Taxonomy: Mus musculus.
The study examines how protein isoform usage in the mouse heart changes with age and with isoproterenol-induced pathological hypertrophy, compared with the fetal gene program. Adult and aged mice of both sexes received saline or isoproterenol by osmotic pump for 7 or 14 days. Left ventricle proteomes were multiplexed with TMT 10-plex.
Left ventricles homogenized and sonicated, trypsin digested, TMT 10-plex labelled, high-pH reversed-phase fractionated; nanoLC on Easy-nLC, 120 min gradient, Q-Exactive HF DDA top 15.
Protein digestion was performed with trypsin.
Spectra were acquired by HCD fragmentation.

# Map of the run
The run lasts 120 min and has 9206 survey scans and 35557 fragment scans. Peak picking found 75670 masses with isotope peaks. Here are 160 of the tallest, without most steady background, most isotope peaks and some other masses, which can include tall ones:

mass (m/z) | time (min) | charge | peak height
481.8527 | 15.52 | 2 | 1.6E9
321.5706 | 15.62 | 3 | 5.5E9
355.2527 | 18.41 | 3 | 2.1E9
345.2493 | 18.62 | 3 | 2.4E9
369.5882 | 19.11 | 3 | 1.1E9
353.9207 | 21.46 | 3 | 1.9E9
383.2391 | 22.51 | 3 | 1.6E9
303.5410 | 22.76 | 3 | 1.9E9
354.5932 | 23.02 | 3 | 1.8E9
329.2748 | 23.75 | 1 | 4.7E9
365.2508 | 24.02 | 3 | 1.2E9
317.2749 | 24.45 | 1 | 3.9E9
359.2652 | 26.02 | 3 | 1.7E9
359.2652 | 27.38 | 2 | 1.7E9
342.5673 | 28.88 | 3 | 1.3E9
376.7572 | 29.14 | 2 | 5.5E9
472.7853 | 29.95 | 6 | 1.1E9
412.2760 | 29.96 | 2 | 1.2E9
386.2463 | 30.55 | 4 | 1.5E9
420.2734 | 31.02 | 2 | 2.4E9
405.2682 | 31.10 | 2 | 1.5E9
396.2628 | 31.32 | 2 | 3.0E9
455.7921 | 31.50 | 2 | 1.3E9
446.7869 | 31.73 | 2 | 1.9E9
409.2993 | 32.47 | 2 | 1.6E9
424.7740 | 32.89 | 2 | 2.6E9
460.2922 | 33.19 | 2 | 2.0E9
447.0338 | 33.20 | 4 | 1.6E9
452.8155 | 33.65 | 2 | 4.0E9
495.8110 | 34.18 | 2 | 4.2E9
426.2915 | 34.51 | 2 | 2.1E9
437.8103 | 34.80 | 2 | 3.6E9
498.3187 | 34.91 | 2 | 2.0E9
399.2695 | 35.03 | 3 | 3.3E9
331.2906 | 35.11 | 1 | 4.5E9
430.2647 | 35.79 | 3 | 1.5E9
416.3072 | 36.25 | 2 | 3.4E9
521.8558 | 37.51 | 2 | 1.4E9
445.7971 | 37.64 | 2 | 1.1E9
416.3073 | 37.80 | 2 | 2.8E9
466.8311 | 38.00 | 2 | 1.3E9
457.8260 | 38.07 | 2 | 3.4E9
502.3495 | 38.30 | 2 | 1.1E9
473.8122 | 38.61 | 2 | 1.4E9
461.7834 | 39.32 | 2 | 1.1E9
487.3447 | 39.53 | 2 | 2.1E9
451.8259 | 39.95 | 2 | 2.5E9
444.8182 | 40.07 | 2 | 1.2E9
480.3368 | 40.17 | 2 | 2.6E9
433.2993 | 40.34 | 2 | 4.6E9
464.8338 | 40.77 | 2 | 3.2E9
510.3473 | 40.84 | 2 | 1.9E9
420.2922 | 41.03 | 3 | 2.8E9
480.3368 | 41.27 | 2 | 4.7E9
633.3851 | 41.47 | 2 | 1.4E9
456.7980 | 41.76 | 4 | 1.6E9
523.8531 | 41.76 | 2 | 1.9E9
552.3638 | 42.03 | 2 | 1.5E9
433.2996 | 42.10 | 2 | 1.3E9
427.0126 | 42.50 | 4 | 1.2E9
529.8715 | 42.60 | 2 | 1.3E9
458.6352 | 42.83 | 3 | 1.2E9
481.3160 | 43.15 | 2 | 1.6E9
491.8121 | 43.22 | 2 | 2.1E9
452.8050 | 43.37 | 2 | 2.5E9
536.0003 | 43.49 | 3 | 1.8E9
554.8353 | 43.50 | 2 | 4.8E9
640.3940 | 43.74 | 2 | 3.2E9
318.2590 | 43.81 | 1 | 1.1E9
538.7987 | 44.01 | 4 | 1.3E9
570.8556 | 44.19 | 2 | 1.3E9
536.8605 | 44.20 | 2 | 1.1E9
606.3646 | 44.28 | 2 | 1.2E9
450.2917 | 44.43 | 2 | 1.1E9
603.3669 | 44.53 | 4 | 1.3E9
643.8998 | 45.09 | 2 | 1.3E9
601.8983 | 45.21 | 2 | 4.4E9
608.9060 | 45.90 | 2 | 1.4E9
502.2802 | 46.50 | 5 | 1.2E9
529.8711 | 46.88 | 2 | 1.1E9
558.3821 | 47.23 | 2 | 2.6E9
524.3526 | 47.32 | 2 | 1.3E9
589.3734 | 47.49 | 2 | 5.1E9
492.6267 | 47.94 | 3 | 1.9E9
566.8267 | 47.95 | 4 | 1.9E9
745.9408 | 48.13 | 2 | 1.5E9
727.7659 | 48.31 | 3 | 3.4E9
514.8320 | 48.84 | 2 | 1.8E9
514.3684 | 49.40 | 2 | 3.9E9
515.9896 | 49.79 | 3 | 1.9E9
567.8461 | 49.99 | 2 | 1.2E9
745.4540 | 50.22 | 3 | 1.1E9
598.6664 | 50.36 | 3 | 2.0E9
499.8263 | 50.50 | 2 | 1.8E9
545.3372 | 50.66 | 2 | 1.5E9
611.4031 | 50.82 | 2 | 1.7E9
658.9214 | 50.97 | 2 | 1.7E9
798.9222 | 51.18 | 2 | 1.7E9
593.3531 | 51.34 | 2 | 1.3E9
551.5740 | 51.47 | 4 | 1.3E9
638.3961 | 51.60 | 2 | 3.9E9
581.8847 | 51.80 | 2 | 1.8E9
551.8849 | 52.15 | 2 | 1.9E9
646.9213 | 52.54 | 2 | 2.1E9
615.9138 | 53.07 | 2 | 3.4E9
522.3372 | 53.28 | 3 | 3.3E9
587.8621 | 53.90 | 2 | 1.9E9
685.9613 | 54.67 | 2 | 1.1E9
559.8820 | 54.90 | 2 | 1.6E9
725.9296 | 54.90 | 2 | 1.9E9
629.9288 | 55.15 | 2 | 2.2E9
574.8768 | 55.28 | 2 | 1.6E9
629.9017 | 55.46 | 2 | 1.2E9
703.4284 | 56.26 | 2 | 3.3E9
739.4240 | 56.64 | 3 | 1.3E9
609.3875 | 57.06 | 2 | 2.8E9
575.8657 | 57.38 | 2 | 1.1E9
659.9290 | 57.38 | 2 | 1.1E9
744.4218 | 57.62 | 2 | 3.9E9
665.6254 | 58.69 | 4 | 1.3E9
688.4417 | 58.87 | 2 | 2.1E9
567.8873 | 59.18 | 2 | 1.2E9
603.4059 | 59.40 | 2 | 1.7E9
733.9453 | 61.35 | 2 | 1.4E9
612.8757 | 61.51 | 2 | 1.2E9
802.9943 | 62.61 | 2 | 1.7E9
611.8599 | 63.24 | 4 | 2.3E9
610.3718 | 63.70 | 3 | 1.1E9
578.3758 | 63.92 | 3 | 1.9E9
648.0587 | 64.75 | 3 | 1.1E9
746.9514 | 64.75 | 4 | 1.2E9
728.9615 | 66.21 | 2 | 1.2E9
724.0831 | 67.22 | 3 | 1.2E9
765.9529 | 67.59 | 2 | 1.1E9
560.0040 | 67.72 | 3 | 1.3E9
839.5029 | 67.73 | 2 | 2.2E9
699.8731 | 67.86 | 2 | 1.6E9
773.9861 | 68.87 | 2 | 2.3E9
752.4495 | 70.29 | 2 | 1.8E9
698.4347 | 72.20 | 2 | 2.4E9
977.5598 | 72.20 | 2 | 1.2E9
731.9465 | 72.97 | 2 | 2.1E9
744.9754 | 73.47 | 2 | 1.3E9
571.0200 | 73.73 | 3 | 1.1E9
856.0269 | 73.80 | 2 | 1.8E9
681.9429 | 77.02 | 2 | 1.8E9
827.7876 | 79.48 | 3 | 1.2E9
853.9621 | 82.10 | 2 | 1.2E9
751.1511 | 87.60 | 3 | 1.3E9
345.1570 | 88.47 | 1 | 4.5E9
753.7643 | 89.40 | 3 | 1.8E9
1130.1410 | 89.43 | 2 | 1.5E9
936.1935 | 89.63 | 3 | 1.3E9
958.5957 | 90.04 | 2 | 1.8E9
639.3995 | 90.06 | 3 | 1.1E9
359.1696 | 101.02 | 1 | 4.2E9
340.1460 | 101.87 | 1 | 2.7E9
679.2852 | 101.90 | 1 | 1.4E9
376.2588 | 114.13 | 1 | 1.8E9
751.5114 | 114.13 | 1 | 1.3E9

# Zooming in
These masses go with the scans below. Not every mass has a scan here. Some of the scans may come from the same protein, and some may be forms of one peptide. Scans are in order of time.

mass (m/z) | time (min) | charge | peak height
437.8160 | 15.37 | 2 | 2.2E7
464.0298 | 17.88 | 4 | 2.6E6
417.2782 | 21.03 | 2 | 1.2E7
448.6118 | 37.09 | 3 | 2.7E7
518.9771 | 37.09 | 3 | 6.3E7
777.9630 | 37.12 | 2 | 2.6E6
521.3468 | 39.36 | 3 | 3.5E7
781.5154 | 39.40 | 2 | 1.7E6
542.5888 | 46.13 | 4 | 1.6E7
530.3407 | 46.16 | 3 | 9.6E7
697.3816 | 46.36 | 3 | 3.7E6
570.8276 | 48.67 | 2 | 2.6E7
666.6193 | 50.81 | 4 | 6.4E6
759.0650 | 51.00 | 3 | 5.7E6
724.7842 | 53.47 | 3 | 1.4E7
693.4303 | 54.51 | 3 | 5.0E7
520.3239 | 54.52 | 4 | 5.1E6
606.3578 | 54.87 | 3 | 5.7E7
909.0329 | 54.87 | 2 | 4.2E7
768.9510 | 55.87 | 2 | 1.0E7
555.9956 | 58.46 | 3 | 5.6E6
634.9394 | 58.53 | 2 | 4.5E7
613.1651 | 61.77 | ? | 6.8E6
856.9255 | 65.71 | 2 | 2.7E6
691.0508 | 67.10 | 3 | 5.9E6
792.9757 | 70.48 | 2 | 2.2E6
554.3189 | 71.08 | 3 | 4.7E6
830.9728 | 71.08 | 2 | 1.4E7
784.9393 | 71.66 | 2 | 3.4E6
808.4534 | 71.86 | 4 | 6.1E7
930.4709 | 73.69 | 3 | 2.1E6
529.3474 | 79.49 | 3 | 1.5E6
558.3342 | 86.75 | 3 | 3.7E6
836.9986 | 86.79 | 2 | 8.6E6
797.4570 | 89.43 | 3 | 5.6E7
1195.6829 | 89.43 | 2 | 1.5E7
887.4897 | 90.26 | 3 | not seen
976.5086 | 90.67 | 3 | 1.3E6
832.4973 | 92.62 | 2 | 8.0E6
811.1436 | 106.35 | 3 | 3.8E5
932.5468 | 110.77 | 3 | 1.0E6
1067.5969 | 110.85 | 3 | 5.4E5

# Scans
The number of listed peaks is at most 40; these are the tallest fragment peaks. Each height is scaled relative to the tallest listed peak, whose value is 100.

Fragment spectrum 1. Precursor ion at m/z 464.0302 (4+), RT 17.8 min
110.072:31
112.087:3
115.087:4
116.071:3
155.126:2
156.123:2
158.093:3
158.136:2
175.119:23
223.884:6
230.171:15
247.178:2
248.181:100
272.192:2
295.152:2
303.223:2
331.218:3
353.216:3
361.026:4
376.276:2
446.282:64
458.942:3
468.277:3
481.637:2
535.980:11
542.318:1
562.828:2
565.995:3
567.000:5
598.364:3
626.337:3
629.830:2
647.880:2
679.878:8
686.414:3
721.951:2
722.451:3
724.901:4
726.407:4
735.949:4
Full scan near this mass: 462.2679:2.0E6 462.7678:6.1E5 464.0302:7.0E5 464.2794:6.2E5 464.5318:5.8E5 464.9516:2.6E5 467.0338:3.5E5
Top hit: none found

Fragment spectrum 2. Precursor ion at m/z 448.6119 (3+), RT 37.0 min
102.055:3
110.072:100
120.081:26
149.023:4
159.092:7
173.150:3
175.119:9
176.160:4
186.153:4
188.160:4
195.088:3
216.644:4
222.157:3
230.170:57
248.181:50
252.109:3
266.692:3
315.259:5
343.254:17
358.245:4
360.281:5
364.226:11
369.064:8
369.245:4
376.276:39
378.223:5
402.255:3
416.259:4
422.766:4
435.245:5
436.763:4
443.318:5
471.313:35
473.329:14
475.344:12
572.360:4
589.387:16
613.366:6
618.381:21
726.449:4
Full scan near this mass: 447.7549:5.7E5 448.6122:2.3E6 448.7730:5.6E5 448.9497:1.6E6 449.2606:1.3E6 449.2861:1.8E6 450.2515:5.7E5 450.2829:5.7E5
Top hit: [+229.1629]-LQFHNVK[+229.1629], secure, 98%
Protein: Protein NipSnap homolog 2 (Nipsnap2, O55126) (or a close relative)
Identified fragments: {"110.072": "H immonium", "120.081": "F immonium", "230.170": "intact tag", "252.109": "internal HN", "315.259": "a1", "343.254": "b1", "376.276": "y1", "378.223": "b4++", "435.245": "b5++", "443.318": "a2", "471.313": "b2", "475.344": "y2", "572.360": "y3-NH3", "589.387": "y3", "618.381": "b3", "726.449": "y4"}

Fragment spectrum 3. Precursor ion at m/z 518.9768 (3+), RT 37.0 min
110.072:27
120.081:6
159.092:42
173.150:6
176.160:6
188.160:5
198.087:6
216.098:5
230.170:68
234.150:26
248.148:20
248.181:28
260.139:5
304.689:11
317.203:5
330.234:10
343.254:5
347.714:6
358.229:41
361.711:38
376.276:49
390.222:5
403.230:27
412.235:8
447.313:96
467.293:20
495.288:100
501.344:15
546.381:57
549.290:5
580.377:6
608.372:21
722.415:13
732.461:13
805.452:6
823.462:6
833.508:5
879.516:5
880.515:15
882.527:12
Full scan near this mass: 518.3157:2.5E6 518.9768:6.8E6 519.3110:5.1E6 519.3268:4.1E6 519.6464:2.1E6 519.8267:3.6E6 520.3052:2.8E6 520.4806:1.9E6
Top hit: [+229.1629]-QHINTWVAK[+229.1629], secure, 99%
Protein: Serpin B6 (Serpinb6, Q60854)
Identified fragments: {"110.072": "H immonium", "159.092": "W immonium", "198.087": "internal NT-H2O", "216.098": "internal NT", "230.170": "intact tag", "248.148": "b2++", "304.689": "b3++", "330.234": "a1", "358.229": "b1", "361.711": "b4++", "376.276": "y1", "403.230": "b5-H2O++", "412.235": "b5++", "447.313": "y2", "467.293": "a2", "495.288": "b2", "546.381": "y3", "580.377": "a3", "608.372": "b3", "722.415": "b4", "732.461": "y4", "805.452": "b5-H2O", "823.462": "b5", "833.508": "y5"}

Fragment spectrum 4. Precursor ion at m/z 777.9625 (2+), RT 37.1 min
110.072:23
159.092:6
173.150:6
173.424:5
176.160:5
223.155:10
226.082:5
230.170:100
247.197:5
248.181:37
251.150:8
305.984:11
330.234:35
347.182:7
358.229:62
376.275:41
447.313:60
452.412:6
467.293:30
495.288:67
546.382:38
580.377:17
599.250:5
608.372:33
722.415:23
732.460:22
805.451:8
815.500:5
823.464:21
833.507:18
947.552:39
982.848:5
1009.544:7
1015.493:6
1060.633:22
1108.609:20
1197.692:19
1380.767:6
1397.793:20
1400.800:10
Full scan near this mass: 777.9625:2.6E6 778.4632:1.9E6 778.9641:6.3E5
Same neutral mass as scan 3, at another charge and at about the same time. Recurring here: scan 3's b3, b4, b5, y1, y2, y3, y4 and y5.
Top hit: [+229.1629]-QHINTWVAK[+229.1629], secure, 99%
Protein: Serpin B6 (Serpinb6, Q60854)
Identified fragments: {"110.072": "H immonium", "159.092": "W immonium", "223.155": "internal HI-CO", "230.170": "intact tag", "251.150": "internal HI", "330.234": "a1", "358.229": "b1", "376.275": "y1", "447.313": "y2", "467.293": "a2", "495.288": "b2", "546.382": "y3", "580.377": "a3", "608.372": "b3", "722.415": "b4", "732.460": "y4", "805.451": "b5-H2O", "815.500": "y5-H2O", "823.464": "b5", "833.507": "y5", "947.552": "y6", "1009.544": "b6", "1060.633": "y7", "1108.609": "b7", "1197.692": "y8"}

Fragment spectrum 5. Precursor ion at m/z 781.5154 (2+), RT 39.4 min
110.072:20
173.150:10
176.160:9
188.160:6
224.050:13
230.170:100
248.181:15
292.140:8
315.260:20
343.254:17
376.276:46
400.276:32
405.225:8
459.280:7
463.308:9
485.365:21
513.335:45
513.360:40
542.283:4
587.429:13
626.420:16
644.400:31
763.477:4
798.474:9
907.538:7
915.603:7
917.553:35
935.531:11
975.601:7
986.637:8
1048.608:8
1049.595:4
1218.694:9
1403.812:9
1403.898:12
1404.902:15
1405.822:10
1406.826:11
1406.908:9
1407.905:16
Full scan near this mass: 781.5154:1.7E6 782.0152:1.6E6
Top hit: [+229.1629]-K[+229.1629]LTNALSK[+229.1629], probable, 90%
Protein: Dystrobrevin alpha (Dtna, Q9D2N4)
Identified fragments: {"230.170": "intact tag", "376.276": "y1", "463.308": "y2", "587.429": "b1", "915.603": "b4", "975.601": "y7", "986.637": "b5"}
Apparently also in the isolation window: [+229.1629]-IGIMPGHIHK[+229.1629]/2 at m/z 780.98, with b2 400.276, y2 513.335, b3 513.360, y3 626.420, b4 644.400, y4 763.477, b6 798.474, y6 917.553, b7 935.531, y9 1218.694

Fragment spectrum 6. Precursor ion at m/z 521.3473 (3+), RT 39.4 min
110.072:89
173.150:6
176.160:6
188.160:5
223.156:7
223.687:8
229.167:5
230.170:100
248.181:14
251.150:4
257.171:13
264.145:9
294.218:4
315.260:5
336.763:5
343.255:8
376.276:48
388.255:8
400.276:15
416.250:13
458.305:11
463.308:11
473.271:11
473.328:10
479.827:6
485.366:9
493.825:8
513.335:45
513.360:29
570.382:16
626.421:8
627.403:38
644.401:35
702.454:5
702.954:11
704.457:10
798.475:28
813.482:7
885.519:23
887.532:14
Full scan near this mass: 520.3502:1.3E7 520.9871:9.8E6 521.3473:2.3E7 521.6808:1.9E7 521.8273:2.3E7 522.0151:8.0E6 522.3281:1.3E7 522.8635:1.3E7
Top hit: [+229.1629]-K[+229.1629]LTNALSK[+229.1629], probable, 90%
Protein: Dystrobrevin alpha (Dtna, Q9D2N4)
Identified fragments: {"223.156": "y2-H2O++", "230.170": "intact tag", "294.218": "b1++", "376.276": "y1", "458.305": "b4++", "463.308": "y2", "493.825": "b5++"}

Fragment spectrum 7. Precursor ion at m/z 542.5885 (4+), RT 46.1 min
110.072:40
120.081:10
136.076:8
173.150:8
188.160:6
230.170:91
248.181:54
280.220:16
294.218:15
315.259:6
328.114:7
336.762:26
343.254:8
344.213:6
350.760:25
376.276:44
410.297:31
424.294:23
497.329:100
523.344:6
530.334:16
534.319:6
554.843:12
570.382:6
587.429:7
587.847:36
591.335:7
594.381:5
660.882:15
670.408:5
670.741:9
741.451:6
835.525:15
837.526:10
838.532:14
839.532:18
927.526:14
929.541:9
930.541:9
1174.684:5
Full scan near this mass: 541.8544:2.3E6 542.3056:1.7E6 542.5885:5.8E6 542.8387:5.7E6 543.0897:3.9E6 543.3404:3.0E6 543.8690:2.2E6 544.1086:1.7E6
Top hit: [+229.1629]-K[+229.1629]LFPDDPYK[+229.1629]K[+229.1629], secure, 99%
Protein: Glutathione S-transferase omega-1 (Gsto1, O09131)
Identified fragments: {"120.081": "F immonium", "136.076": "Y immonium", "230.170": "intact tag", "294.218": "b1++", "328.114": "internal PDD", "350.760": "b2++", "376.276": "y1", "424.294": "b3++", "497.329": "y4++", "530.334": "b5++", "554.843": "y5++", "587.429": "b1", "587.847": "b6++", "660.882": "y7++", "1174.684": "b6"}

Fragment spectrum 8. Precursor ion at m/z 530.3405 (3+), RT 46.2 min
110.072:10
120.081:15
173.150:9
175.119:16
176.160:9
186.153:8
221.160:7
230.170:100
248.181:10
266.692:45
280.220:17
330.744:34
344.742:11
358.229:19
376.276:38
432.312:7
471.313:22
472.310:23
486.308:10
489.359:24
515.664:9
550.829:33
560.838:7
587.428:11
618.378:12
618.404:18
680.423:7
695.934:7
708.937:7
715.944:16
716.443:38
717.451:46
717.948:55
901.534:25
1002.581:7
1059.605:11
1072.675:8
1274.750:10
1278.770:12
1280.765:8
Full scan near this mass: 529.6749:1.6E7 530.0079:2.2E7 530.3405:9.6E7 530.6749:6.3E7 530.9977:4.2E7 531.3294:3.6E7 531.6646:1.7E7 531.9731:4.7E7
Top hit: [+229.1629]-K[+229.1629]TPWELK[+229.1629], secure, 99%
Protein: ATP synthase F(0) complex subunit 8 (Mtatp8, P03930)
Identified fragments: {"230.170": "intact tag", "344.742": "b2++", "376.276": "y1", "486.308": "b4++", "489.359": "y2", "550.829": "b5++", "587.428": "b1", "618.404": "y3", "901.534": "y5", "1002.581": "y6"}

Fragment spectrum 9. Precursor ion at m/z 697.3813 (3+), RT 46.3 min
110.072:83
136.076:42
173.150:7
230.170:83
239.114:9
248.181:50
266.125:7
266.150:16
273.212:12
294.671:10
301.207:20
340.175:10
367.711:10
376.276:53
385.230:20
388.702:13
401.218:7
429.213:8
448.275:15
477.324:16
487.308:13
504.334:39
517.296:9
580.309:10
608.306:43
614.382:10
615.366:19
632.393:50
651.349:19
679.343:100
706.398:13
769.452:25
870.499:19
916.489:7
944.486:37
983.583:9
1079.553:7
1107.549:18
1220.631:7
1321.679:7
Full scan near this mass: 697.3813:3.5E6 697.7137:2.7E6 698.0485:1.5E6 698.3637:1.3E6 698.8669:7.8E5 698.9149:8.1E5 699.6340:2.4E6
Top hit: [+229.1629]-AFC[+57.0215]APPAYLTHQQK[+229.1629], secure, 99%
Protein: NADH dehydrogenase [ubiquinone] 1 beta subcomplex subunit 9 (Ndufb9, Q9CQJ8)
Identified fragments: {"110.072": "H immonium", "136.076": "Y immonium", "230.170": "intact tag", "239.114": "internal TH", "266.125": "internal HQ", "266.150": "internal APP", "273.212": "a1", "301.207": "b1", "376.276": "y1", "385.230": "y4++", "429.213": "internal PPAY", "448.275": "b2", "487.308": "y2-NH3", "504.334": "y2", "580.309": "a3", "608.306": "b3", "614.382": "y3-H2O", "615.366": "y3-NH3", "632.393": "y3", "651.349": "a4", "679.343": "b4", "706.398": "y10++", "769.452": "y4", "870.499": "y5", "916.489": "a7", "944.486": "b7", "983.583": "y6", "1079.553": "a8", "1107.549": "b8", "1220.631": "b9", "1321.679": "b10"}

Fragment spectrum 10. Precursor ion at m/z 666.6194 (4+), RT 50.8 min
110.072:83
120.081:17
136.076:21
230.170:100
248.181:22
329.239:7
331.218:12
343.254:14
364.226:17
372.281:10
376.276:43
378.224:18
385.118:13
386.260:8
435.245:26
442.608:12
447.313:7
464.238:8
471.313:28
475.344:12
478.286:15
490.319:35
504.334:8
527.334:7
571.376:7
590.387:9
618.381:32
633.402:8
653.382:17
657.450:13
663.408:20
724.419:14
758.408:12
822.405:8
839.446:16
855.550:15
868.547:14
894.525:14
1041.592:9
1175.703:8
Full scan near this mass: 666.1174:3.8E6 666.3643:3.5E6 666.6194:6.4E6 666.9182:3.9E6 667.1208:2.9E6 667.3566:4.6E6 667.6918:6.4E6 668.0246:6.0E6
Relative to scan 2, this peptide measures about 1319.63 Da heavier. The peaks in common include that scan's b1, b2, b3, b4++, b5++ and y1.
Top hit: [+229.1629]-LQFHNVK[+229.1629]PEC[+57.0215]LDAYNK[+229.1629], secure, 99%
Protein: Protein NipSnap homolog 2 (Nipsnap2, O55126)
Identified fragments: {"110.072": "H immonium", "120.081": "F immonium", "136.076": "Y immonium", "230.170": "intact tag", "343.254": "b1", "376.276": "y1", "378.224": "b4++", "435.245": "b5++", "442.608": "b7+++", "471.313": "b2", "490.319": "y2", "571.376": "internal NVK[+229.1629]", "590.387": "a3", "618.381": "b3", "653.382": "y3", "663.408": "b7++", "724.419": "y4", "839.446": "y5"}

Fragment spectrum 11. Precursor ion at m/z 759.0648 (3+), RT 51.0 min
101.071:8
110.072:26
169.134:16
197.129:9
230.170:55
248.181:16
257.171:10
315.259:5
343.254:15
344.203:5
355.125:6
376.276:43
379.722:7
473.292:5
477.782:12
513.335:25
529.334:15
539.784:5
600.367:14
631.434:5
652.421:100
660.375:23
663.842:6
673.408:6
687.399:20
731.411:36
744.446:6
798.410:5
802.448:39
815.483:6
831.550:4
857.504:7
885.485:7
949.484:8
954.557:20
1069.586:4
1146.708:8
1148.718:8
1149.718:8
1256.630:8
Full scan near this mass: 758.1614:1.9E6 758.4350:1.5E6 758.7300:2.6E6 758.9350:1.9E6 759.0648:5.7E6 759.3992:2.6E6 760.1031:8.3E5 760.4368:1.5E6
Top hit: [+229.1629]-LWMAAM[+15.9949]QQDPVASSHK[+229.1629] as its M+1 isotope, probable, 95%
Protein: Glutathione S-transferase omega-1 (Gsto1, O09131)
Identified fragments: {"101.071": "Q immonium", "110.072": "H immonium", "169.134": "internal PV-CO", "197.129": "internal PV", "230.170": "intact tag", "257.171": "y2++", "315.259": "a1", "343.254": "b1", "344.203": "y4++", "376.276": "y1", "379.722": "y5++", "477.782": "y7++", "513.335": "y2", "529.334": "b2", "600.367": "y3", "660.375": "b3", "687.399": "y4", "731.411": "b4", "802.448": "b5", "857.504": "y6", "885.485": "b6-CH4SO", "949.484": "b6", "954.557": "y7", "1069.586": "y8", "1256.630": "b9-CH4SO"}

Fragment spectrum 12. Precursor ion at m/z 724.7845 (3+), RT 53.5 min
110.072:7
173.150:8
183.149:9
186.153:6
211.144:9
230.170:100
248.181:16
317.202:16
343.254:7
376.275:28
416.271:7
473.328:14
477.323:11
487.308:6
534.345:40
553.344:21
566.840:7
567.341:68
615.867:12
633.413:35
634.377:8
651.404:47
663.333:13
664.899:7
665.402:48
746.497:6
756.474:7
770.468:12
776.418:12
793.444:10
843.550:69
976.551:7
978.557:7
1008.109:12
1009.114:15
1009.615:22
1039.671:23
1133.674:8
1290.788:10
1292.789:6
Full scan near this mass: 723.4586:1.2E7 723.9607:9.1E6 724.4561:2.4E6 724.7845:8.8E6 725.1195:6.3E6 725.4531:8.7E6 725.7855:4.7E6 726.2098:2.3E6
Top hit: [+229.1629]-SVSC[+57.0215]LK[+229.1629]PVPIVGTK[+229.1629], secure, 99%
Protein: Saccharopine dehydrogenase-like oxidoreductase (Sccpdh, Q8R127)
Identified fragments: {"183.149": "internal PI-CO", "211.144": "internal PI", "230.170": "intact tag", "317.202": "b1", "376.275": "y1", "416.271": "b2", "477.323": "y2", "534.345": "y3", "567.341": "b6++", "615.867": "b7++", "633.413": "y4", "663.333": "b4", "665.402": "b8++", "746.497": "y5", "770.468": "b10++", "776.418": "b5", "843.550": "y6", "1039.671": "y8", "1133.674": "b6"}

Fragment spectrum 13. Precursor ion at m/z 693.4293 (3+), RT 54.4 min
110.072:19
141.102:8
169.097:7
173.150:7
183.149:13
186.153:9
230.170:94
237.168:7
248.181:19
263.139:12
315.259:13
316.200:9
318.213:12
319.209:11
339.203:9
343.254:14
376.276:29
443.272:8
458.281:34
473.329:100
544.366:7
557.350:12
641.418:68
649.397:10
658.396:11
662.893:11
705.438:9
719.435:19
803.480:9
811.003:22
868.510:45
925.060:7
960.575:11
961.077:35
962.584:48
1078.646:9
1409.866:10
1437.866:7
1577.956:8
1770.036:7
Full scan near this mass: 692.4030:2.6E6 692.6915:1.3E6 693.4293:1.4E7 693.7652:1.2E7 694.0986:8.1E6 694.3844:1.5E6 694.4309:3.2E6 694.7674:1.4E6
Top hit: [+229.1629]-LDVTARPIQTLPAPK[+229.1629], secure, 99%
Protein: Myotilin (Myot, Q9JIF9)
Identified fragments: {"141.102": "internal PA-CO", "169.097": "internal PA", "230.170": "intact tag", "237.168": "y2++", "315.259": "a1", "339.203": "internal PIQ", "343.254": "b1", "376.276": "y1", "443.272": "b6++", "458.281": "b2", "473.329": "y2", "544.366": "y3", "557.350": "b3", "641.418": "y4", "658.396": "b4", "662.893": "b10++", "719.435": "b11++", "803.480": "b13++", "811.003": "y13++", "868.510": "y14++", "1078.646": "b8-NH3", "1409.866": "a11", "1437.866": "b11"}

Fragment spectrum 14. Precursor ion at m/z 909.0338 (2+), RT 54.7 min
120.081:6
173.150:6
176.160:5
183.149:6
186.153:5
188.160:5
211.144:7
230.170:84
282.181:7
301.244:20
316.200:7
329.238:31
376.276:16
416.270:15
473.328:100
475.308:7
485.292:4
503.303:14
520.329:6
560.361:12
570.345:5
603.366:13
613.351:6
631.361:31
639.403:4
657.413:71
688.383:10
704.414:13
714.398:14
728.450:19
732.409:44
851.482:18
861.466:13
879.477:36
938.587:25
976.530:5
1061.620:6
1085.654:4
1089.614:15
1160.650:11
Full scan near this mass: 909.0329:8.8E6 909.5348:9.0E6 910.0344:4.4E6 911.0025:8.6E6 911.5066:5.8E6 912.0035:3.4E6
Top hit: [+229.1629]-VSSQTFPLAPSPK[+229.1629], secure, 99%
Protein: ATP synthase F(0) complex subunit 8 (Mtatp8, P03930)
Identified fragments: {"120.081": "F immonium", "183.149": "internal PL-CO", "211.144": "internal PL", "230.170": "intact tag", "282.181": "internal PLA", "301.244": "a1", "329.238": "b1", "376.276": "y1", "416.270": "b2", "473.328": "y2", "475.308": "a3", "485.292": "b3-H2O", "503.303": "b3", "560.361": "y3", "603.366": "a4", "613.351": "b4-H2O", "631.361": "b4", "639.403": "y4-H2O", "657.413": "y4", "704.414": "a5", "714.398": "b5-H2O", "728.450": "y5", "732.409": "b5", "851.482": "a6", "861.466": "b6-H2O", "879.477": "b6", "938.587": "y7", "976.530": "b7", "1061.620": "a8", "1085.654": "y8", "1089.614": "b8", "1160.650": "b9"}

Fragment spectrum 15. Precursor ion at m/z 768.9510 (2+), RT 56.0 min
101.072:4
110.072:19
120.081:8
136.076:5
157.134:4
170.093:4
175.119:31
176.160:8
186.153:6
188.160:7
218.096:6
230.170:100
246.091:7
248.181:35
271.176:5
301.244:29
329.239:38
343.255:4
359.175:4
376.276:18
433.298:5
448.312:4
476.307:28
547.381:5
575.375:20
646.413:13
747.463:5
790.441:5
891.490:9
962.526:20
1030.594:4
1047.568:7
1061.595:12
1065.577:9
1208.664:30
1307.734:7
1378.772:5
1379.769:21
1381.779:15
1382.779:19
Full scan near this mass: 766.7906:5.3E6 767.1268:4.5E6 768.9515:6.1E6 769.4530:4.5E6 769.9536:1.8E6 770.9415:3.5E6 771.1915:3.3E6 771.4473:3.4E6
Top hit: [+229.1629]-VFVATSSGSIAIR, secure, 99%
Protein: SH3 domain-binding glutamic acid-rich protein (Sh3bgr, Q9WUZ7)
Identified fragments: {"120.081": "F immonium", "175.119": "y1", "230.170": "intact tag", "271.176": "y2-NH3", "301.244": "a1", "329.239": "b1", "448.312": "a2", "476.307": "b2", "547.381": "a3", "575.375": "b3", "646.413": "b4", "747.463": "b5", "790.441": "y8", "891.490": "y9", "962.526": "y10", "1047.568": "b9-H2O", "1061.595": "y11", "1065.577": "b9", "1208.664": "y12"}

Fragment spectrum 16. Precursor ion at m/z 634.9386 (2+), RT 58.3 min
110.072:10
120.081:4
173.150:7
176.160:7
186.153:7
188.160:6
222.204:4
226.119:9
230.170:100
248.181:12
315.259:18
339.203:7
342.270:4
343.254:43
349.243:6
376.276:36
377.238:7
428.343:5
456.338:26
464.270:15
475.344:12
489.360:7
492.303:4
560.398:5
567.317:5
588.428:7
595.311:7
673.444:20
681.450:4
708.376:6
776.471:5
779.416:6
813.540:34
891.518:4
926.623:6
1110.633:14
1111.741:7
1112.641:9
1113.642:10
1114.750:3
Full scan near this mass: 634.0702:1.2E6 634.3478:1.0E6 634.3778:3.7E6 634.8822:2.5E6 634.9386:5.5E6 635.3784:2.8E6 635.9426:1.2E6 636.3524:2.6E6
Top hit: [+229.1629]-IIPQIVK[+229.1629], secure, 98%
Protein: L-lactate dehydrogenase B chain (Ldhb, P16125)
Identified fragments: {"230.170": "intact tag", "315.259": "a1", "339.203": "internal IPQ", "343.254": "b1", "376.276": "y1", "428.343": "a2", "456.338": "b2", "475.344": "y2", "588.428": "y3", "681.450": "b4", "813.540": "y5", "926.623": "y6"}

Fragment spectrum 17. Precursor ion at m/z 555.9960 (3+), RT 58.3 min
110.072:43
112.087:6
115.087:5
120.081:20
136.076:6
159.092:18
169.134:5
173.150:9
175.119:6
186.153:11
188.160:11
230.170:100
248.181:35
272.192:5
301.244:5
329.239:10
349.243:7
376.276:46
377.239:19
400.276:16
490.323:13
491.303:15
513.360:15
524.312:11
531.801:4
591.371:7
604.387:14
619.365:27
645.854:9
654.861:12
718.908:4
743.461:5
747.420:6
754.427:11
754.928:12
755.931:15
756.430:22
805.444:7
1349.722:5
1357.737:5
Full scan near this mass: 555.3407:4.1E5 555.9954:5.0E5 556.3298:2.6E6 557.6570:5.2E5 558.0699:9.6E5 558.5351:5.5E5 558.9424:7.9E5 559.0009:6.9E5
Top hit: [+229.1629]-FIEWTRLDK[+229.1629], secure, 99%
Protein: Serpin B6 (Serpinb6, Q60854)
Identified fragments: {"112.087": "R-NH3 immonium", "120.081": "F immonium", "159.092": "W immonium", "230.170": "intact tag", "349.243": "a1", "376.276": "y1", "377.239": "b1", "490.323": "b2", "491.303": "y2", "524.312": "y6++", "531.801": "b6++", "591.371": "a3", "604.387": "y3", "619.365": "b3", "645.854": "b8++", "743.461": "y4-NH3", "805.444": "b4"}

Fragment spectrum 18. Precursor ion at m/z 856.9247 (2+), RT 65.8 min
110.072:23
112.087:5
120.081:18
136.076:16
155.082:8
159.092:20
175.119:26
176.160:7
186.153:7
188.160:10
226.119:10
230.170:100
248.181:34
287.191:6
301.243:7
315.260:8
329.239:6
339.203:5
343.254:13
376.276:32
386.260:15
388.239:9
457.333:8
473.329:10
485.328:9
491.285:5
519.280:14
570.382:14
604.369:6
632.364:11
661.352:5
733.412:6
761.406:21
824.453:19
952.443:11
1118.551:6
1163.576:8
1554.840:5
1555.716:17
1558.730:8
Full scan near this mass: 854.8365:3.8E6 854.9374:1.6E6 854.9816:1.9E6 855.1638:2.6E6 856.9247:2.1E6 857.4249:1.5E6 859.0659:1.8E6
Top hit: [+229.1629]-GTMIEWGNYWAR, secure, 99%
Protein: Protein NipSnap homolog 2 (Nipsnap2, O55126)
Identified fragments: {"112.087": "R-NH3 immonium", "136.076": "Y immonium", "159.092": "W immonium", "175.119": "y1", "230.170": "intact tag", "287.191": "b1", "388.239": "b2", "491.285": "a3", "519.280": "b3", "604.369": "a4", "632.364": "b4", "733.412": "a5", "761.406": "b5", "952.443": "y7", "1118.551": "b8"}

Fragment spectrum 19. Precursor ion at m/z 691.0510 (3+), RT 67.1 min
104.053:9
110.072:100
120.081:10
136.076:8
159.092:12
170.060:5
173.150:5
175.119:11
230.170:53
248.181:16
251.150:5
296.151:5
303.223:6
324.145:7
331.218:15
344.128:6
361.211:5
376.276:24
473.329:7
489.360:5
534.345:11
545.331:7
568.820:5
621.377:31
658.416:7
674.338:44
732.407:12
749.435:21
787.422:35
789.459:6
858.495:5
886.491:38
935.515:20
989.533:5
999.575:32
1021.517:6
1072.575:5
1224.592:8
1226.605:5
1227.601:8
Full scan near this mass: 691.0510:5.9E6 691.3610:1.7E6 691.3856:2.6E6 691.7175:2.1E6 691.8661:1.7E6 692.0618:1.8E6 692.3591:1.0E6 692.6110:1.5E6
Top hit: [+229.1629]-TPMDLVLHWQSGTK[+229.1629], secure, 99%
Protein: Ankyrin repeat domain-containing protein 1 (Ankrd1, Q9CR42)
Identified fragments: {"104.053": "M immonium", "110.072": "H immonium", "159.092": "W immonium", "230.170": "intact tag", "251.150": "internal LH", "296.151": "internal HW-CO", "303.223": "a1", "324.145": "internal HW", "331.218": "b1", "344.128": "internal PMD", "376.276": "y1", "534.345": "y3", "568.820": "b8++", "621.377": "y4", "674.338": "b4", "732.407": "y5-NH3", "749.435": "y5", "787.422": "b5", "858.495": "a6", "886.491": "b6", "935.515": "y6", "999.575": "b7", "1072.575": "y7"}

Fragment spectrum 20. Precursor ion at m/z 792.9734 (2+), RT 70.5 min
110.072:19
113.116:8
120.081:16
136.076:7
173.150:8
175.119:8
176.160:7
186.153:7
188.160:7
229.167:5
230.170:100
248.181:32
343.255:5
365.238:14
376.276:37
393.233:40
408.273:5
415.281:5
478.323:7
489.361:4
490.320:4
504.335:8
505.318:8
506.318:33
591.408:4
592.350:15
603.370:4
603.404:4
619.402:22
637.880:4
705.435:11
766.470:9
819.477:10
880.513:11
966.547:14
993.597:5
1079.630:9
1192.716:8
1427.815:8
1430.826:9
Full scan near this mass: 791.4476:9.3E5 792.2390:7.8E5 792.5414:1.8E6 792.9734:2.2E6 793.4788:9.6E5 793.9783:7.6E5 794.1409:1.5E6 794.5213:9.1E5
Top hit: [+229.1629]-YLLFNLSEK[+229.1629], secure, 99%
Protein: Tensin-2 (Tns2, Q8CGB6)
Identified fragments: {"120.081": "F immonium", "136.076": "Y immonium", "230.170": "intact tag", "365.238": "a1", "376.276": "y1", "393.233": "b1", "478.323": "a2", "505.318": "y2", "506.318": "b2", "591.408": "a3", "592.350": "y3", "619.402": "b3", "705.435": "y4", "766.470": "b4", "819.477": "y5", "880.513": "b5", "966.547": "y6", "993.597": "b6", "1079.630": "y7", "1192.716": "y8"}

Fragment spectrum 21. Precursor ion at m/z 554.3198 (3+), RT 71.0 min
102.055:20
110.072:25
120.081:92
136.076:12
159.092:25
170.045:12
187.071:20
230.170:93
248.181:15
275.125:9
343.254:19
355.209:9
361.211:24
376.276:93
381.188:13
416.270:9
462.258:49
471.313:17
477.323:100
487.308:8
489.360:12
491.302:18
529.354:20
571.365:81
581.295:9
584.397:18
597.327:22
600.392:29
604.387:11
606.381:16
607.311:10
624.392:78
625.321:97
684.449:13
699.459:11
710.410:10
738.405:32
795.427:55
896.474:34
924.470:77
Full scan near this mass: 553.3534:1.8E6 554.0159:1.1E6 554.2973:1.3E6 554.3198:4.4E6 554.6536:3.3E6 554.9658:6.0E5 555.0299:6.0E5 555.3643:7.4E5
Top hit: [+229.1629]-MTYIGEIFTK[+229.1629], secure, 99%
Protein: Serpin B6 (Serpinb6, Q60854)
Identified fragments: {"102.055": "E immonium", "120.081": "F immonium", "136.076": "Y immonium", "187.071": "internal GE", "230.170": "intact tag", "361.211": "b1", "376.276": "y1", "462.258": "b2", "477.323": "y2", "597.327": "a3", "606.381": "y3-H2O", "607.311": "b3-H2O", "624.392": "y3", "625.321": "b3", "710.410": "a4", "738.405": "b4", "795.427": "b5", "896.474": "a6", "924.470": "b6"}

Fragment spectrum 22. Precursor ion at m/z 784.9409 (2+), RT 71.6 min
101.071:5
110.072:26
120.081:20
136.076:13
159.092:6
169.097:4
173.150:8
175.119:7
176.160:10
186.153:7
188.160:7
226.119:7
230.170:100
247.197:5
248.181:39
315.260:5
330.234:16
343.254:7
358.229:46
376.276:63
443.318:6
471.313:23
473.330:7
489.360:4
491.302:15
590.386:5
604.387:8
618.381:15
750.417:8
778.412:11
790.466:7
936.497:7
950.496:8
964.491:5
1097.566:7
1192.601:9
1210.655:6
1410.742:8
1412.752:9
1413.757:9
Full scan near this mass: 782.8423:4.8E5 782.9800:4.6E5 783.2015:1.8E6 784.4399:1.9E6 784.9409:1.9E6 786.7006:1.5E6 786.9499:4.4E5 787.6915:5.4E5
Top hit: [+229.1629]-QLFC[+57.0215]WLDK[+229.1629] as its M+1 isotope, uncertain, 50% / [+229.1629]-QLFC[+57.0215]WIDK[+229.1629] as its M+1 isotope, uncertain, 50%
Protein: Phosphatidylinositol transfer protein alpha isoform (Pitpna, P53810) (or a close relative)
Identified fragments under the best match: {"101.071": "Q immonium", "120.081": "F immonium", "159.092": "W immonium", "230.170": "intact tag", "330.234": "a1", "358.229": "b1", "376.276": "y1", "443.318": "a2", "471.313": "b2", "491.302": "y2", "590.386": "a3", "604.387": "y3", "618.381": "b3", "750.417": "a4", "778.412": "b4", "790.466": "y4", "936.497": "a5", "950.496": "y5", "964.491": "b5", "1097.566": "y6", "1192.601": "b7", "1210.655": "y7"}

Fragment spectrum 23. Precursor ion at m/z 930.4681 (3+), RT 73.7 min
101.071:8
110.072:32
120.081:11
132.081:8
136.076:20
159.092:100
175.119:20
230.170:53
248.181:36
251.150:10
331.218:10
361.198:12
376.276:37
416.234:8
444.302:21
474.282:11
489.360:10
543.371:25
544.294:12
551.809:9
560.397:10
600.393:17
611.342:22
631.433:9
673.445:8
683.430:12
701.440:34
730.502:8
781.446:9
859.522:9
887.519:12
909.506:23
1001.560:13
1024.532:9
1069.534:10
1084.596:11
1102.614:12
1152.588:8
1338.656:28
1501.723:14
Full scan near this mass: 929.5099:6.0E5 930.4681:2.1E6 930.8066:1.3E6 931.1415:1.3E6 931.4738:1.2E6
Top hit: [+229.1629]-TLVGTWNTWYGEQDQAVHLWR, secure, 99%
Protein: Protein NipSnap homolog 2 (Nipsnap2, O55126)
Identified fragments: {"101.071": "Q immonium", "110.072": "H immonium", "136.076": "Y immonium", "159.092": "W immonium", "175.119": "y1", "230.170": "intact tag", "251.150": "internal HL", "331.218": "b1", "361.198": "y2", "444.302": "b2", "474.282": "y3", "543.371": "b3", "600.393": "b4", "611.342": "y4", "673.445": "a5", "683.430": "b5-H2O", "701.440": "b5", "781.446": "y6", "859.522": "a6", "887.519": "b6", "909.506": "y7", "1001.560": "b7", "1024.532": "y8", "1084.596": "b8-H2O", "1102.614": "b8", "1152.588": "y9", "1338.656": "y11", "1501.723": "y12"}

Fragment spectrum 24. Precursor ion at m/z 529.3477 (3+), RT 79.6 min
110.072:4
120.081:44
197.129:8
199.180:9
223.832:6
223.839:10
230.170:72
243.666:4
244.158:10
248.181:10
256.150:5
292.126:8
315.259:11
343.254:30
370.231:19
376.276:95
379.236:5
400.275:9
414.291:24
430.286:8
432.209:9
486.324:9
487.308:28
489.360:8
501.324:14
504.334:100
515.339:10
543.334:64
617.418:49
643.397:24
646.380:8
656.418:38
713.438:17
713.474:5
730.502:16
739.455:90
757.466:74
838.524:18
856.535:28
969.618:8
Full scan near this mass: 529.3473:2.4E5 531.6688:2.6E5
Top hit: [+229.1629]-LAELTVLLQK[+229.1629], secure, 99%
Protein: SUN domain-containing protein 1 (Sun1, Q9D666)
Identified fragments: {"230.170": "intact tag", "244.158": "y2-NH3++", "315.259": "a1", "343.254": "b1", "376.276": "y1", "414.291": "b2", "486.324": "y2-H2O", "487.308": "y2-NH3", "504.334": "y2", "515.339": "a3", "543.334": "b3", "617.418": "y3", "656.418": "b4", "713.474": "y4-NH3", "730.502": "y4", "739.455": "b5-H2O", "757.466": "b5", "838.524": "b6-H2O", "856.535": "b6", "969.618": "b7"}

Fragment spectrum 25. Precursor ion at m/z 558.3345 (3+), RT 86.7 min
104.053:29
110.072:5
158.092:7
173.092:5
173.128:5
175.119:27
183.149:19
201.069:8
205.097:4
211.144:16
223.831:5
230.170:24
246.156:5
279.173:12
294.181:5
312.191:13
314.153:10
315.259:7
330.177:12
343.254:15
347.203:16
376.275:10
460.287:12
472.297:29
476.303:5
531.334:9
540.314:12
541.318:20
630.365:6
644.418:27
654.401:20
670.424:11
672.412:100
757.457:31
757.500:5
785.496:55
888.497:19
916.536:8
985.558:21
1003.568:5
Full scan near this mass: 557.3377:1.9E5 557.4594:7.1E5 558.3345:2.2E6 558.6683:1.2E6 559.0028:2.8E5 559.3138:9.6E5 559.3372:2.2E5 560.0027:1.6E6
Top hit: [+229.1629]-IESILMSLPLTAR, secure, 99%
Protein: Oxygen-dependent coproporphyrinogen-III oxidase, mitochondrial (Cpox, P36552)
Identified fragments: {"104.053": "M immonium", "158.092": "y1-NH3", "173.092": "internal TA", "175.119": "y1", "183.149": "internal LP-CO", "211.144": "internal LP", "230.170": "intact tag", "246.156": "y2", "279.173": "y5++", "294.181": "internal PLT-H2O", "312.191": "internal PLT", "315.259": "a1", "330.177": "y3-NH3", "343.254": "b1", "347.203": "y3", "460.287": "y4", "472.297": "b2", "531.334": "a3", "540.314": "y5-NH3", "541.318": "b3-H2O", "644.418": "a4", "654.401": "b4-H2O", "670.424": "y6", "672.412": "b4", "757.457": "y7", "757.500": "a5", "785.496": "b5", "888.497": "y8", "916.536": "b6", "985.558": "b7-H2O", "1003.568": "b7"}

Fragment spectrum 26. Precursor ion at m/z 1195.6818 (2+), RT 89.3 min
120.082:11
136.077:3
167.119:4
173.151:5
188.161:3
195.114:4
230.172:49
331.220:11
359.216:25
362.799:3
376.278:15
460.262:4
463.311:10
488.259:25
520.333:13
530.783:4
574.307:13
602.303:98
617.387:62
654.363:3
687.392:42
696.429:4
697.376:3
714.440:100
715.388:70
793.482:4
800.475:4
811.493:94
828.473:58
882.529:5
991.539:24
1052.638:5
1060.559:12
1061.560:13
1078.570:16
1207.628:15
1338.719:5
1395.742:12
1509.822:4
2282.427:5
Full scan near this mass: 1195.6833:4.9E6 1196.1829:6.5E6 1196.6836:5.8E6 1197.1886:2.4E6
Top hit: [+229.1629]-EENIIYSFLGLAPPPGSK[+229.1629], probable, 90%
Protein: SH3 domain-binding glutamic acid-rich protein (Sh3bgr, Q9WUZ7)
Identified fragments: {"120.082": "F immonium", "136.077": "Y immonium", "167.119": "internal PP-CO", "195.114": "internal PP", "230.172": "intact tag", "331.220": "a1", "359.216": "b1", "376.278": "y1", "460.262": "a2", "463.311": "y2", "488.259": "b2", "520.333": "y3", "574.307": "a3", "602.303": "b3", "617.387": "y4", "687.392": "a4", "696.429": "y5-H2O", "697.376": "b4-H2O", "714.440": "y5", "715.388": "b4", "793.482": "y6-H2O", "800.475": "a5", "811.493": "y6", "828.473": "b5", "882.529": "y7", "991.539": "b6", "1052.638": "y9", "1060.559": "b7-H2O", "1061.560": "b7-H2O M+1", "1078.570": "b7", "1207.628": "b8-H2O", "1338.719": "b9", "1395.742": "b10"}

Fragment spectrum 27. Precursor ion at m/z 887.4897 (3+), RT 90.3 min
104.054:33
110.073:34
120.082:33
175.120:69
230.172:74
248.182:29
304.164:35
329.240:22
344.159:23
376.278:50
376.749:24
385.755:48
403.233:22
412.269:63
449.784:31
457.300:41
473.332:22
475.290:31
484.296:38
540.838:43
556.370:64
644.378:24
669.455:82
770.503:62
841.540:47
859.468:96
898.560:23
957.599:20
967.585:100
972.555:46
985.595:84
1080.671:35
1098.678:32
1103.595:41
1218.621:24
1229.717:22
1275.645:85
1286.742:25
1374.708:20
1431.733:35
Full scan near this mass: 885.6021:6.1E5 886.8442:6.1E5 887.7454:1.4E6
Top hit: [+229.1629]-VQVLTAGSLMGVGDMISQQLVER, probable, 90%
Protein: Mitochondrial inner membrane protein Mpv17 (Mpv17, P19258)
Identified fragments: {"104.054": "M immonium", "175.120": "y1", "230.172": "intact tag", "304.164": "y2", "329.240": "b1", "344.159": "internal SQQ", "403.233": "y3", "457.300": "b2", "556.370": "b3", "644.378": "y5", "669.455": "b4", "770.503": "b5", "841.540": "b6", "859.468": "y7", "898.560": "b7", "957.599": "a8", "967.585": "b8-H2O", "972.555": "y8", "985.595": "b8", "1080.671": "b9-H2O", "1098.678": "b9", "1103.595": "y9", "1218.621": "y10", "1229.717": "b10", "1275.645": "y11", "1286.742": "b11", "1374.708": "y12", "1431.733": "y13"}

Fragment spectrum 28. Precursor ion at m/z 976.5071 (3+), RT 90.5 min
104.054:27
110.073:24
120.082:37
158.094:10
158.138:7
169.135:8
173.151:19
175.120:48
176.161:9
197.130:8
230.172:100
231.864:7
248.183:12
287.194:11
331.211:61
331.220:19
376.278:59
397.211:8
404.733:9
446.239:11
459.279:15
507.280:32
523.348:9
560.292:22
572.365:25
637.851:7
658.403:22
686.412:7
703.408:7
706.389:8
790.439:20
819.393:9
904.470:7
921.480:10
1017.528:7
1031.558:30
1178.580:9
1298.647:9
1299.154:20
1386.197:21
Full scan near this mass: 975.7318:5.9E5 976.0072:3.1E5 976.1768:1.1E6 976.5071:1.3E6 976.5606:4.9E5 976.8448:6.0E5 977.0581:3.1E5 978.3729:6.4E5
Top hit: [+229.1629]-TQLMSMLMMNLESRPVIFEDVGR as its M+1 isotope, probable, 95%
Protein: Mitochondrial-processing peptidase subunit alpha (Pmpca, Q9DC61)
Identified fragments: {"104.054": "M immonium", "120.082": "F immonium", "158.094": "y1-NH3", "169.135": "internal PV-CO", "175.120": "y1", "197.130": "internal PV", "230.172": "intact tag", "331.211": "y3", "331.220": "b1", "446.239": "y4", "459.279": "b2", "507.280": "y9-H2O++", "572.365": "b3", "637.851": "y11++", "703.408": "b4", "790.439": "b5", "921.480": "b6", "1031.558": "y9", "1298.647": "b20++", "1299.154": "b20++ M+1"}

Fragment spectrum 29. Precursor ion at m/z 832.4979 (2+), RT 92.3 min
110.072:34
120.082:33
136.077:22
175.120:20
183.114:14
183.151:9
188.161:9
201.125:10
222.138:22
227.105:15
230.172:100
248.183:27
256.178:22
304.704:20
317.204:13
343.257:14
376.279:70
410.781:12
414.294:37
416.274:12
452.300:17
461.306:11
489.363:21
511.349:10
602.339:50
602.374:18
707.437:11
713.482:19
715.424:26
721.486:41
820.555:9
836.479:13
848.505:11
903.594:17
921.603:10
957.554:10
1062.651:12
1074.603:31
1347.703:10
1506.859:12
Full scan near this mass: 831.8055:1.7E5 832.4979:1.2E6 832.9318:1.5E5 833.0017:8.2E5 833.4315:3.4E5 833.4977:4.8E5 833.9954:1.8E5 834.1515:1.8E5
Top hit: [+229.1629]-SVADLIESMLK[+229.1629], probable, 90%
Protein: L-lactate dehydrogenase B chain (Ldhb, P16125)
Identified fragments: {"230.172": "intact tag", "317.204": "b1", "376.279": "y1", "416.274": "b2", "489.363": "y2", "602.339": "b4", "707.437": "y4", "715.424": "b5", "836.479": "y5", "957.554": "b7", "1062.651": "y7"}

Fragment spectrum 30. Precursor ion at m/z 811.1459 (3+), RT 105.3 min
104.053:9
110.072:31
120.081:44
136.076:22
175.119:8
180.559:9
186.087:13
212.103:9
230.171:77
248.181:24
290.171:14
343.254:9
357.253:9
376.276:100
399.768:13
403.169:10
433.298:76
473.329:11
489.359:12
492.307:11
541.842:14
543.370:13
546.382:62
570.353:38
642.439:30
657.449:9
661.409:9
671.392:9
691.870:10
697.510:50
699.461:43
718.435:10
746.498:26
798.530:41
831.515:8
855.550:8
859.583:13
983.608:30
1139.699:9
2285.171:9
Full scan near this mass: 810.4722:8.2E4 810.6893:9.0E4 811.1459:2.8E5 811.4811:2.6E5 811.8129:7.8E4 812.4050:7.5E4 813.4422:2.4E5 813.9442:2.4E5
Top hit: [+229.1629]-ITVVGVGQVGMAC[+57.0215]AISILGK[+229.1629], secure, 99%
Protein: L-lactate dehydrogenase B chain (Ldhb, P16125)
Identified fragments: {"104.053": "M immonium", "186.087": "internal GQ", "230.171": "intact tag", "343.254": "b1", "376.276": "y1", "433.298": "y2", "543.370": "b3", "546.382": "y3", "642.439": "b4", "699.461": "b5", "746.498": "y5", "798.530": "b6", "855.550": "b7", "859.583": "y6", "983.608": "b8", "1139.699": "b10"}

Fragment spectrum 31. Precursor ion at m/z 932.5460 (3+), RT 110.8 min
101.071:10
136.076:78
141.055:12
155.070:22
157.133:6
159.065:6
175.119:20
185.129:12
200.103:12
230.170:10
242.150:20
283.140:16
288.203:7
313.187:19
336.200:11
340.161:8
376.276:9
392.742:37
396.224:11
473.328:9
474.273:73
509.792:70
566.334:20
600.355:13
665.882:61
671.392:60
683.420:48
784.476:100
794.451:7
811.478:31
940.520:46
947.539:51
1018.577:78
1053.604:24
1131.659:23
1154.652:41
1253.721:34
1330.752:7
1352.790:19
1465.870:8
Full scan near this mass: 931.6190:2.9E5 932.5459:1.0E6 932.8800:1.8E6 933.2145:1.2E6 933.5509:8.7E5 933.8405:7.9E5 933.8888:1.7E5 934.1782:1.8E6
Top hit: [+229.1629]-ELQALYALQALVVTLEQPANLLR, secure, 99%
Protein: Eukaryotic translation initiation factor 4 gamma 1 (Eif4g1, Q6NZJ6)
Identified fragments: {"101.071": "Q immonium", "136.076": "Y immonium", "157.133": "internal AL-CO", "175.119": "y1", "185.129": "internal AL", "200.103": "internal QA", "230.170": "intact tag", "242.150": "internal LQ", "283.140": "internal PAN", "288.203": "y2", "313.187": "internal LQA", "396.224": "internal PANL", "600.355": "b3", "671.392": "b4", "683.420": "y6", "784.476": "b5", "794.451": "y7-NH3", "811.478": "y7", "940.520": "y8", "947.539": "b6", "1018.577": "b7", "1053.604": "y9", "1131.659": "b8", "1154.652": "y10", "1253.721": "y11", "1330.752": "b10", "1352.790": "y12", "1465.870": "y13"}

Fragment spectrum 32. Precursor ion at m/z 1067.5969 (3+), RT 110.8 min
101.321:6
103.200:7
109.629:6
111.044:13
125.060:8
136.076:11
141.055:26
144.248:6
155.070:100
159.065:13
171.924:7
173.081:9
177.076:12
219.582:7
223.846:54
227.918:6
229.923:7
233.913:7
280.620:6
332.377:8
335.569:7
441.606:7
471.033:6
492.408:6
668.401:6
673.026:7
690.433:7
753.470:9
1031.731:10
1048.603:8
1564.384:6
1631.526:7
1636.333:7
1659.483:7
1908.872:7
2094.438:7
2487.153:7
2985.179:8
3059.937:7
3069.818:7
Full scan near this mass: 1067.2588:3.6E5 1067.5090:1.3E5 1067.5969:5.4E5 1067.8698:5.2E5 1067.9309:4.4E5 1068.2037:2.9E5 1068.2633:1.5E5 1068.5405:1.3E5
Top hit: unidentified

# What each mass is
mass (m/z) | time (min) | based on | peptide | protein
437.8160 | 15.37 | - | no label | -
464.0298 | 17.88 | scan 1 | no label | -
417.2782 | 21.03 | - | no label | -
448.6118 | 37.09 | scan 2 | [+229.1629]-LQFHNVK[+229.1629] | Nipsnap2 (or a close relative)
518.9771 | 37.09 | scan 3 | [+229.1629]-QHINTWVAK[+229.1629] | Serpinb6
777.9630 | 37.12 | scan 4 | [+229.1629]-QHINTWVAK[+229.1629] | Serpinb6
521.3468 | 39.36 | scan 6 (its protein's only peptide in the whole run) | [+229.1629]-K[+229.1629]LTNALSK[+229.1629] | Dtna (rests on one peptide)
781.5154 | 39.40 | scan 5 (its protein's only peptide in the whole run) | [+229.1629]-K[+229.1629]LTNALSK[+229.1629] | Dtna (rests on one peptide)
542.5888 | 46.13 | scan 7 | [+229.1629]-K[+229.1629]LFPDDPYK[+229.1629]K[+229.1629] | Gsto1
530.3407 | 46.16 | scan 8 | [+229.1629]-K[+229.1629]TPWELK[+229.1629] | Mtatp8
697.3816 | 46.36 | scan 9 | [+229.1629]-AFC[+57.0215]APPAYLTHQQK[+229.1629] | Ndufb9
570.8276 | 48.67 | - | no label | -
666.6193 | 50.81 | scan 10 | [+229.1629]-LQFHNVK[+229.1629]PEC[+57.0215]LDAYNK[+229.1629] | Nipsnap2
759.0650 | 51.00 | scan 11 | [+229.1629]-LWMAAM[+15.9949]QQDPVASSHK[+229.1629] as its M+1 isotope | Gsto1
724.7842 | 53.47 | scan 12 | [+229.1629]-SVSC[+57.0215]LK[+229.1629]PVPIVGTK[+229.1629] | Sccpdh
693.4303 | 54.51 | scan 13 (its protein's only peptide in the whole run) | [+229.1629]-LDVTARPIQTLPAPK[+229.1629] | Myot (rests on one peptide)
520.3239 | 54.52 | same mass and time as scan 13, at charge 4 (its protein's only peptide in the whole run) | [+229.1629]-LDVTARPIQTLPAPK[+229.1629] | Myot (rests on one peptide)
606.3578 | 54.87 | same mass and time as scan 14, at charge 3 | [+229.1629]-VSSQTFPLAPSPK[+229.1629] | Mtatp8
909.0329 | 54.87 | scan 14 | [+229.1629]-VSSQTFPLAPSPK[+229.1629] | Mtatp8
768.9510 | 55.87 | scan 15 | [+229.1629]-VFVATSSGSIAIR | Sh3bgr
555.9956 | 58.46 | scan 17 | [+229.1629]-FIEWTRLDK[+229.1629] | Serpinb6
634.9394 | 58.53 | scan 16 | [+229.1629]-IIPQIVK[+229.1629] | Ldhb
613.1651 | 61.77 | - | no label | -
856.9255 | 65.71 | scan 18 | [+229.1629]-GTMIEWGNYWAR | Nipsnap2
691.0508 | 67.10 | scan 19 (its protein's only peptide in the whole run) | [+229.1629]-TPMDLVLHWQSGTK[+229.1629] | Ankrd1 (rests on one peptide)
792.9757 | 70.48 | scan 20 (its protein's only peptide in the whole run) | [+229.1629]-YLLFNLSEK[+229.1629] | Tns2 (rests on one peptide)
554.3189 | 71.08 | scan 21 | [+229.1629]-MTYIGEIFTK[+229.1629] | Serpinb6
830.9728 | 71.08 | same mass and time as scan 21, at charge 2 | [+229.1629]-MTYIGEIFTK[+229.1629] | Serpinb6
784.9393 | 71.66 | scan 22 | [+229.1629]-QLFC[+57.0215]WLDK[+229.1629] as its M+1 isotope (I or L uncertain) | Pitpna (or a close relative)
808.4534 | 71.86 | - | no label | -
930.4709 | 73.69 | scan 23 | [+229.1629]-TLVGTWNTWYGEQDQAVHLWR | Nipsnap2
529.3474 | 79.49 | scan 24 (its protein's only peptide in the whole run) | [+229.1629]-LAELTVLLQK[+229.1629] | Sun1 (rests on one peptide)
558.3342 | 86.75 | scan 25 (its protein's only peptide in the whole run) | [+229.1629]-IESILMSLPLTAR | Cpox (rests on one peptide)
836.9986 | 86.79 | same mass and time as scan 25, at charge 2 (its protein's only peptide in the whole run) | [+229.1629]-IESILMSLPLTAR | Cpox (rests on one peptide)
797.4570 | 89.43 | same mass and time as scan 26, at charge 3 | [+229.1629]-EENIIYSFLGLAPPPGSK[+229.1629] | Sh3bgr
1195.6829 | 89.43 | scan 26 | [+229.1629]-EENIIYSFLGLAPPPGSK[+229.1629] | Sh3bgr
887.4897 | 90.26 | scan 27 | [+229.1629]-VQVLTAGSLMGVGDMISQQLVER | Mpv17
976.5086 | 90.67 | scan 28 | [+229.1629]-TQLMSMLMMNLESRPVIFEDVGR as its M+1 isotope | Pmpca
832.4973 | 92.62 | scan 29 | [+229.1629]-SVADLIESMLK[+229.1629] | Ldhb
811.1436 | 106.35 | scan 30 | [+229.1629]-ITVVGVGQVGMAC[+57.0215]AISILGK[+229.1629] | Ldhb
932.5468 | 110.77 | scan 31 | [+229.1629]-ELQALYALQALVVTLEQPANLLR | Eif4g1
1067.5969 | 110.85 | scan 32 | no label | -

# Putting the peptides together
- Scans 2, 10, 18 and 23: 4 peptides of Protein NipSnap homolog 2 (Nipsnap2, O55126). These scans cover residues 71-86, 104-124 and 192-203 of its 281 residues. 1 of the peptides could also come from a close relative.
- Scans 3, 4, 17 and 21: 3 peptides of Serpin B6 (Serpinb6, Q60854). These scans cover residues 134-142, 210-219 and 255-263 of its 378 residues.
- Scans 7 and 11: 2 peptides of Glutathione S-transferase omega-1 (Gsto1, O09131). These scans cover residues 101-110 and 200-215 of its 240 residues.
- Scans 8 and 14: 2 peptides of ATP synthase F(0) complex subunit 8 (Mtatp8, P03930). These scans cover residues 28-40 and 48-54 of its 67 residues.
- Scans 15 and 26: 2 peptides of SH3 domain-binding glutamic acid-rich protein (Sh3bgr, Q9WUZ7). These scans cover residues 5-17 and 87-104 of its 214 residues.
- Scans 16, 29 and 30: 3 peptides of L-lactate dehydrogenase B chain (Ldhb, P16125). These scans cover residues 24-43, 121-127 and 256-266 of its 334 residues.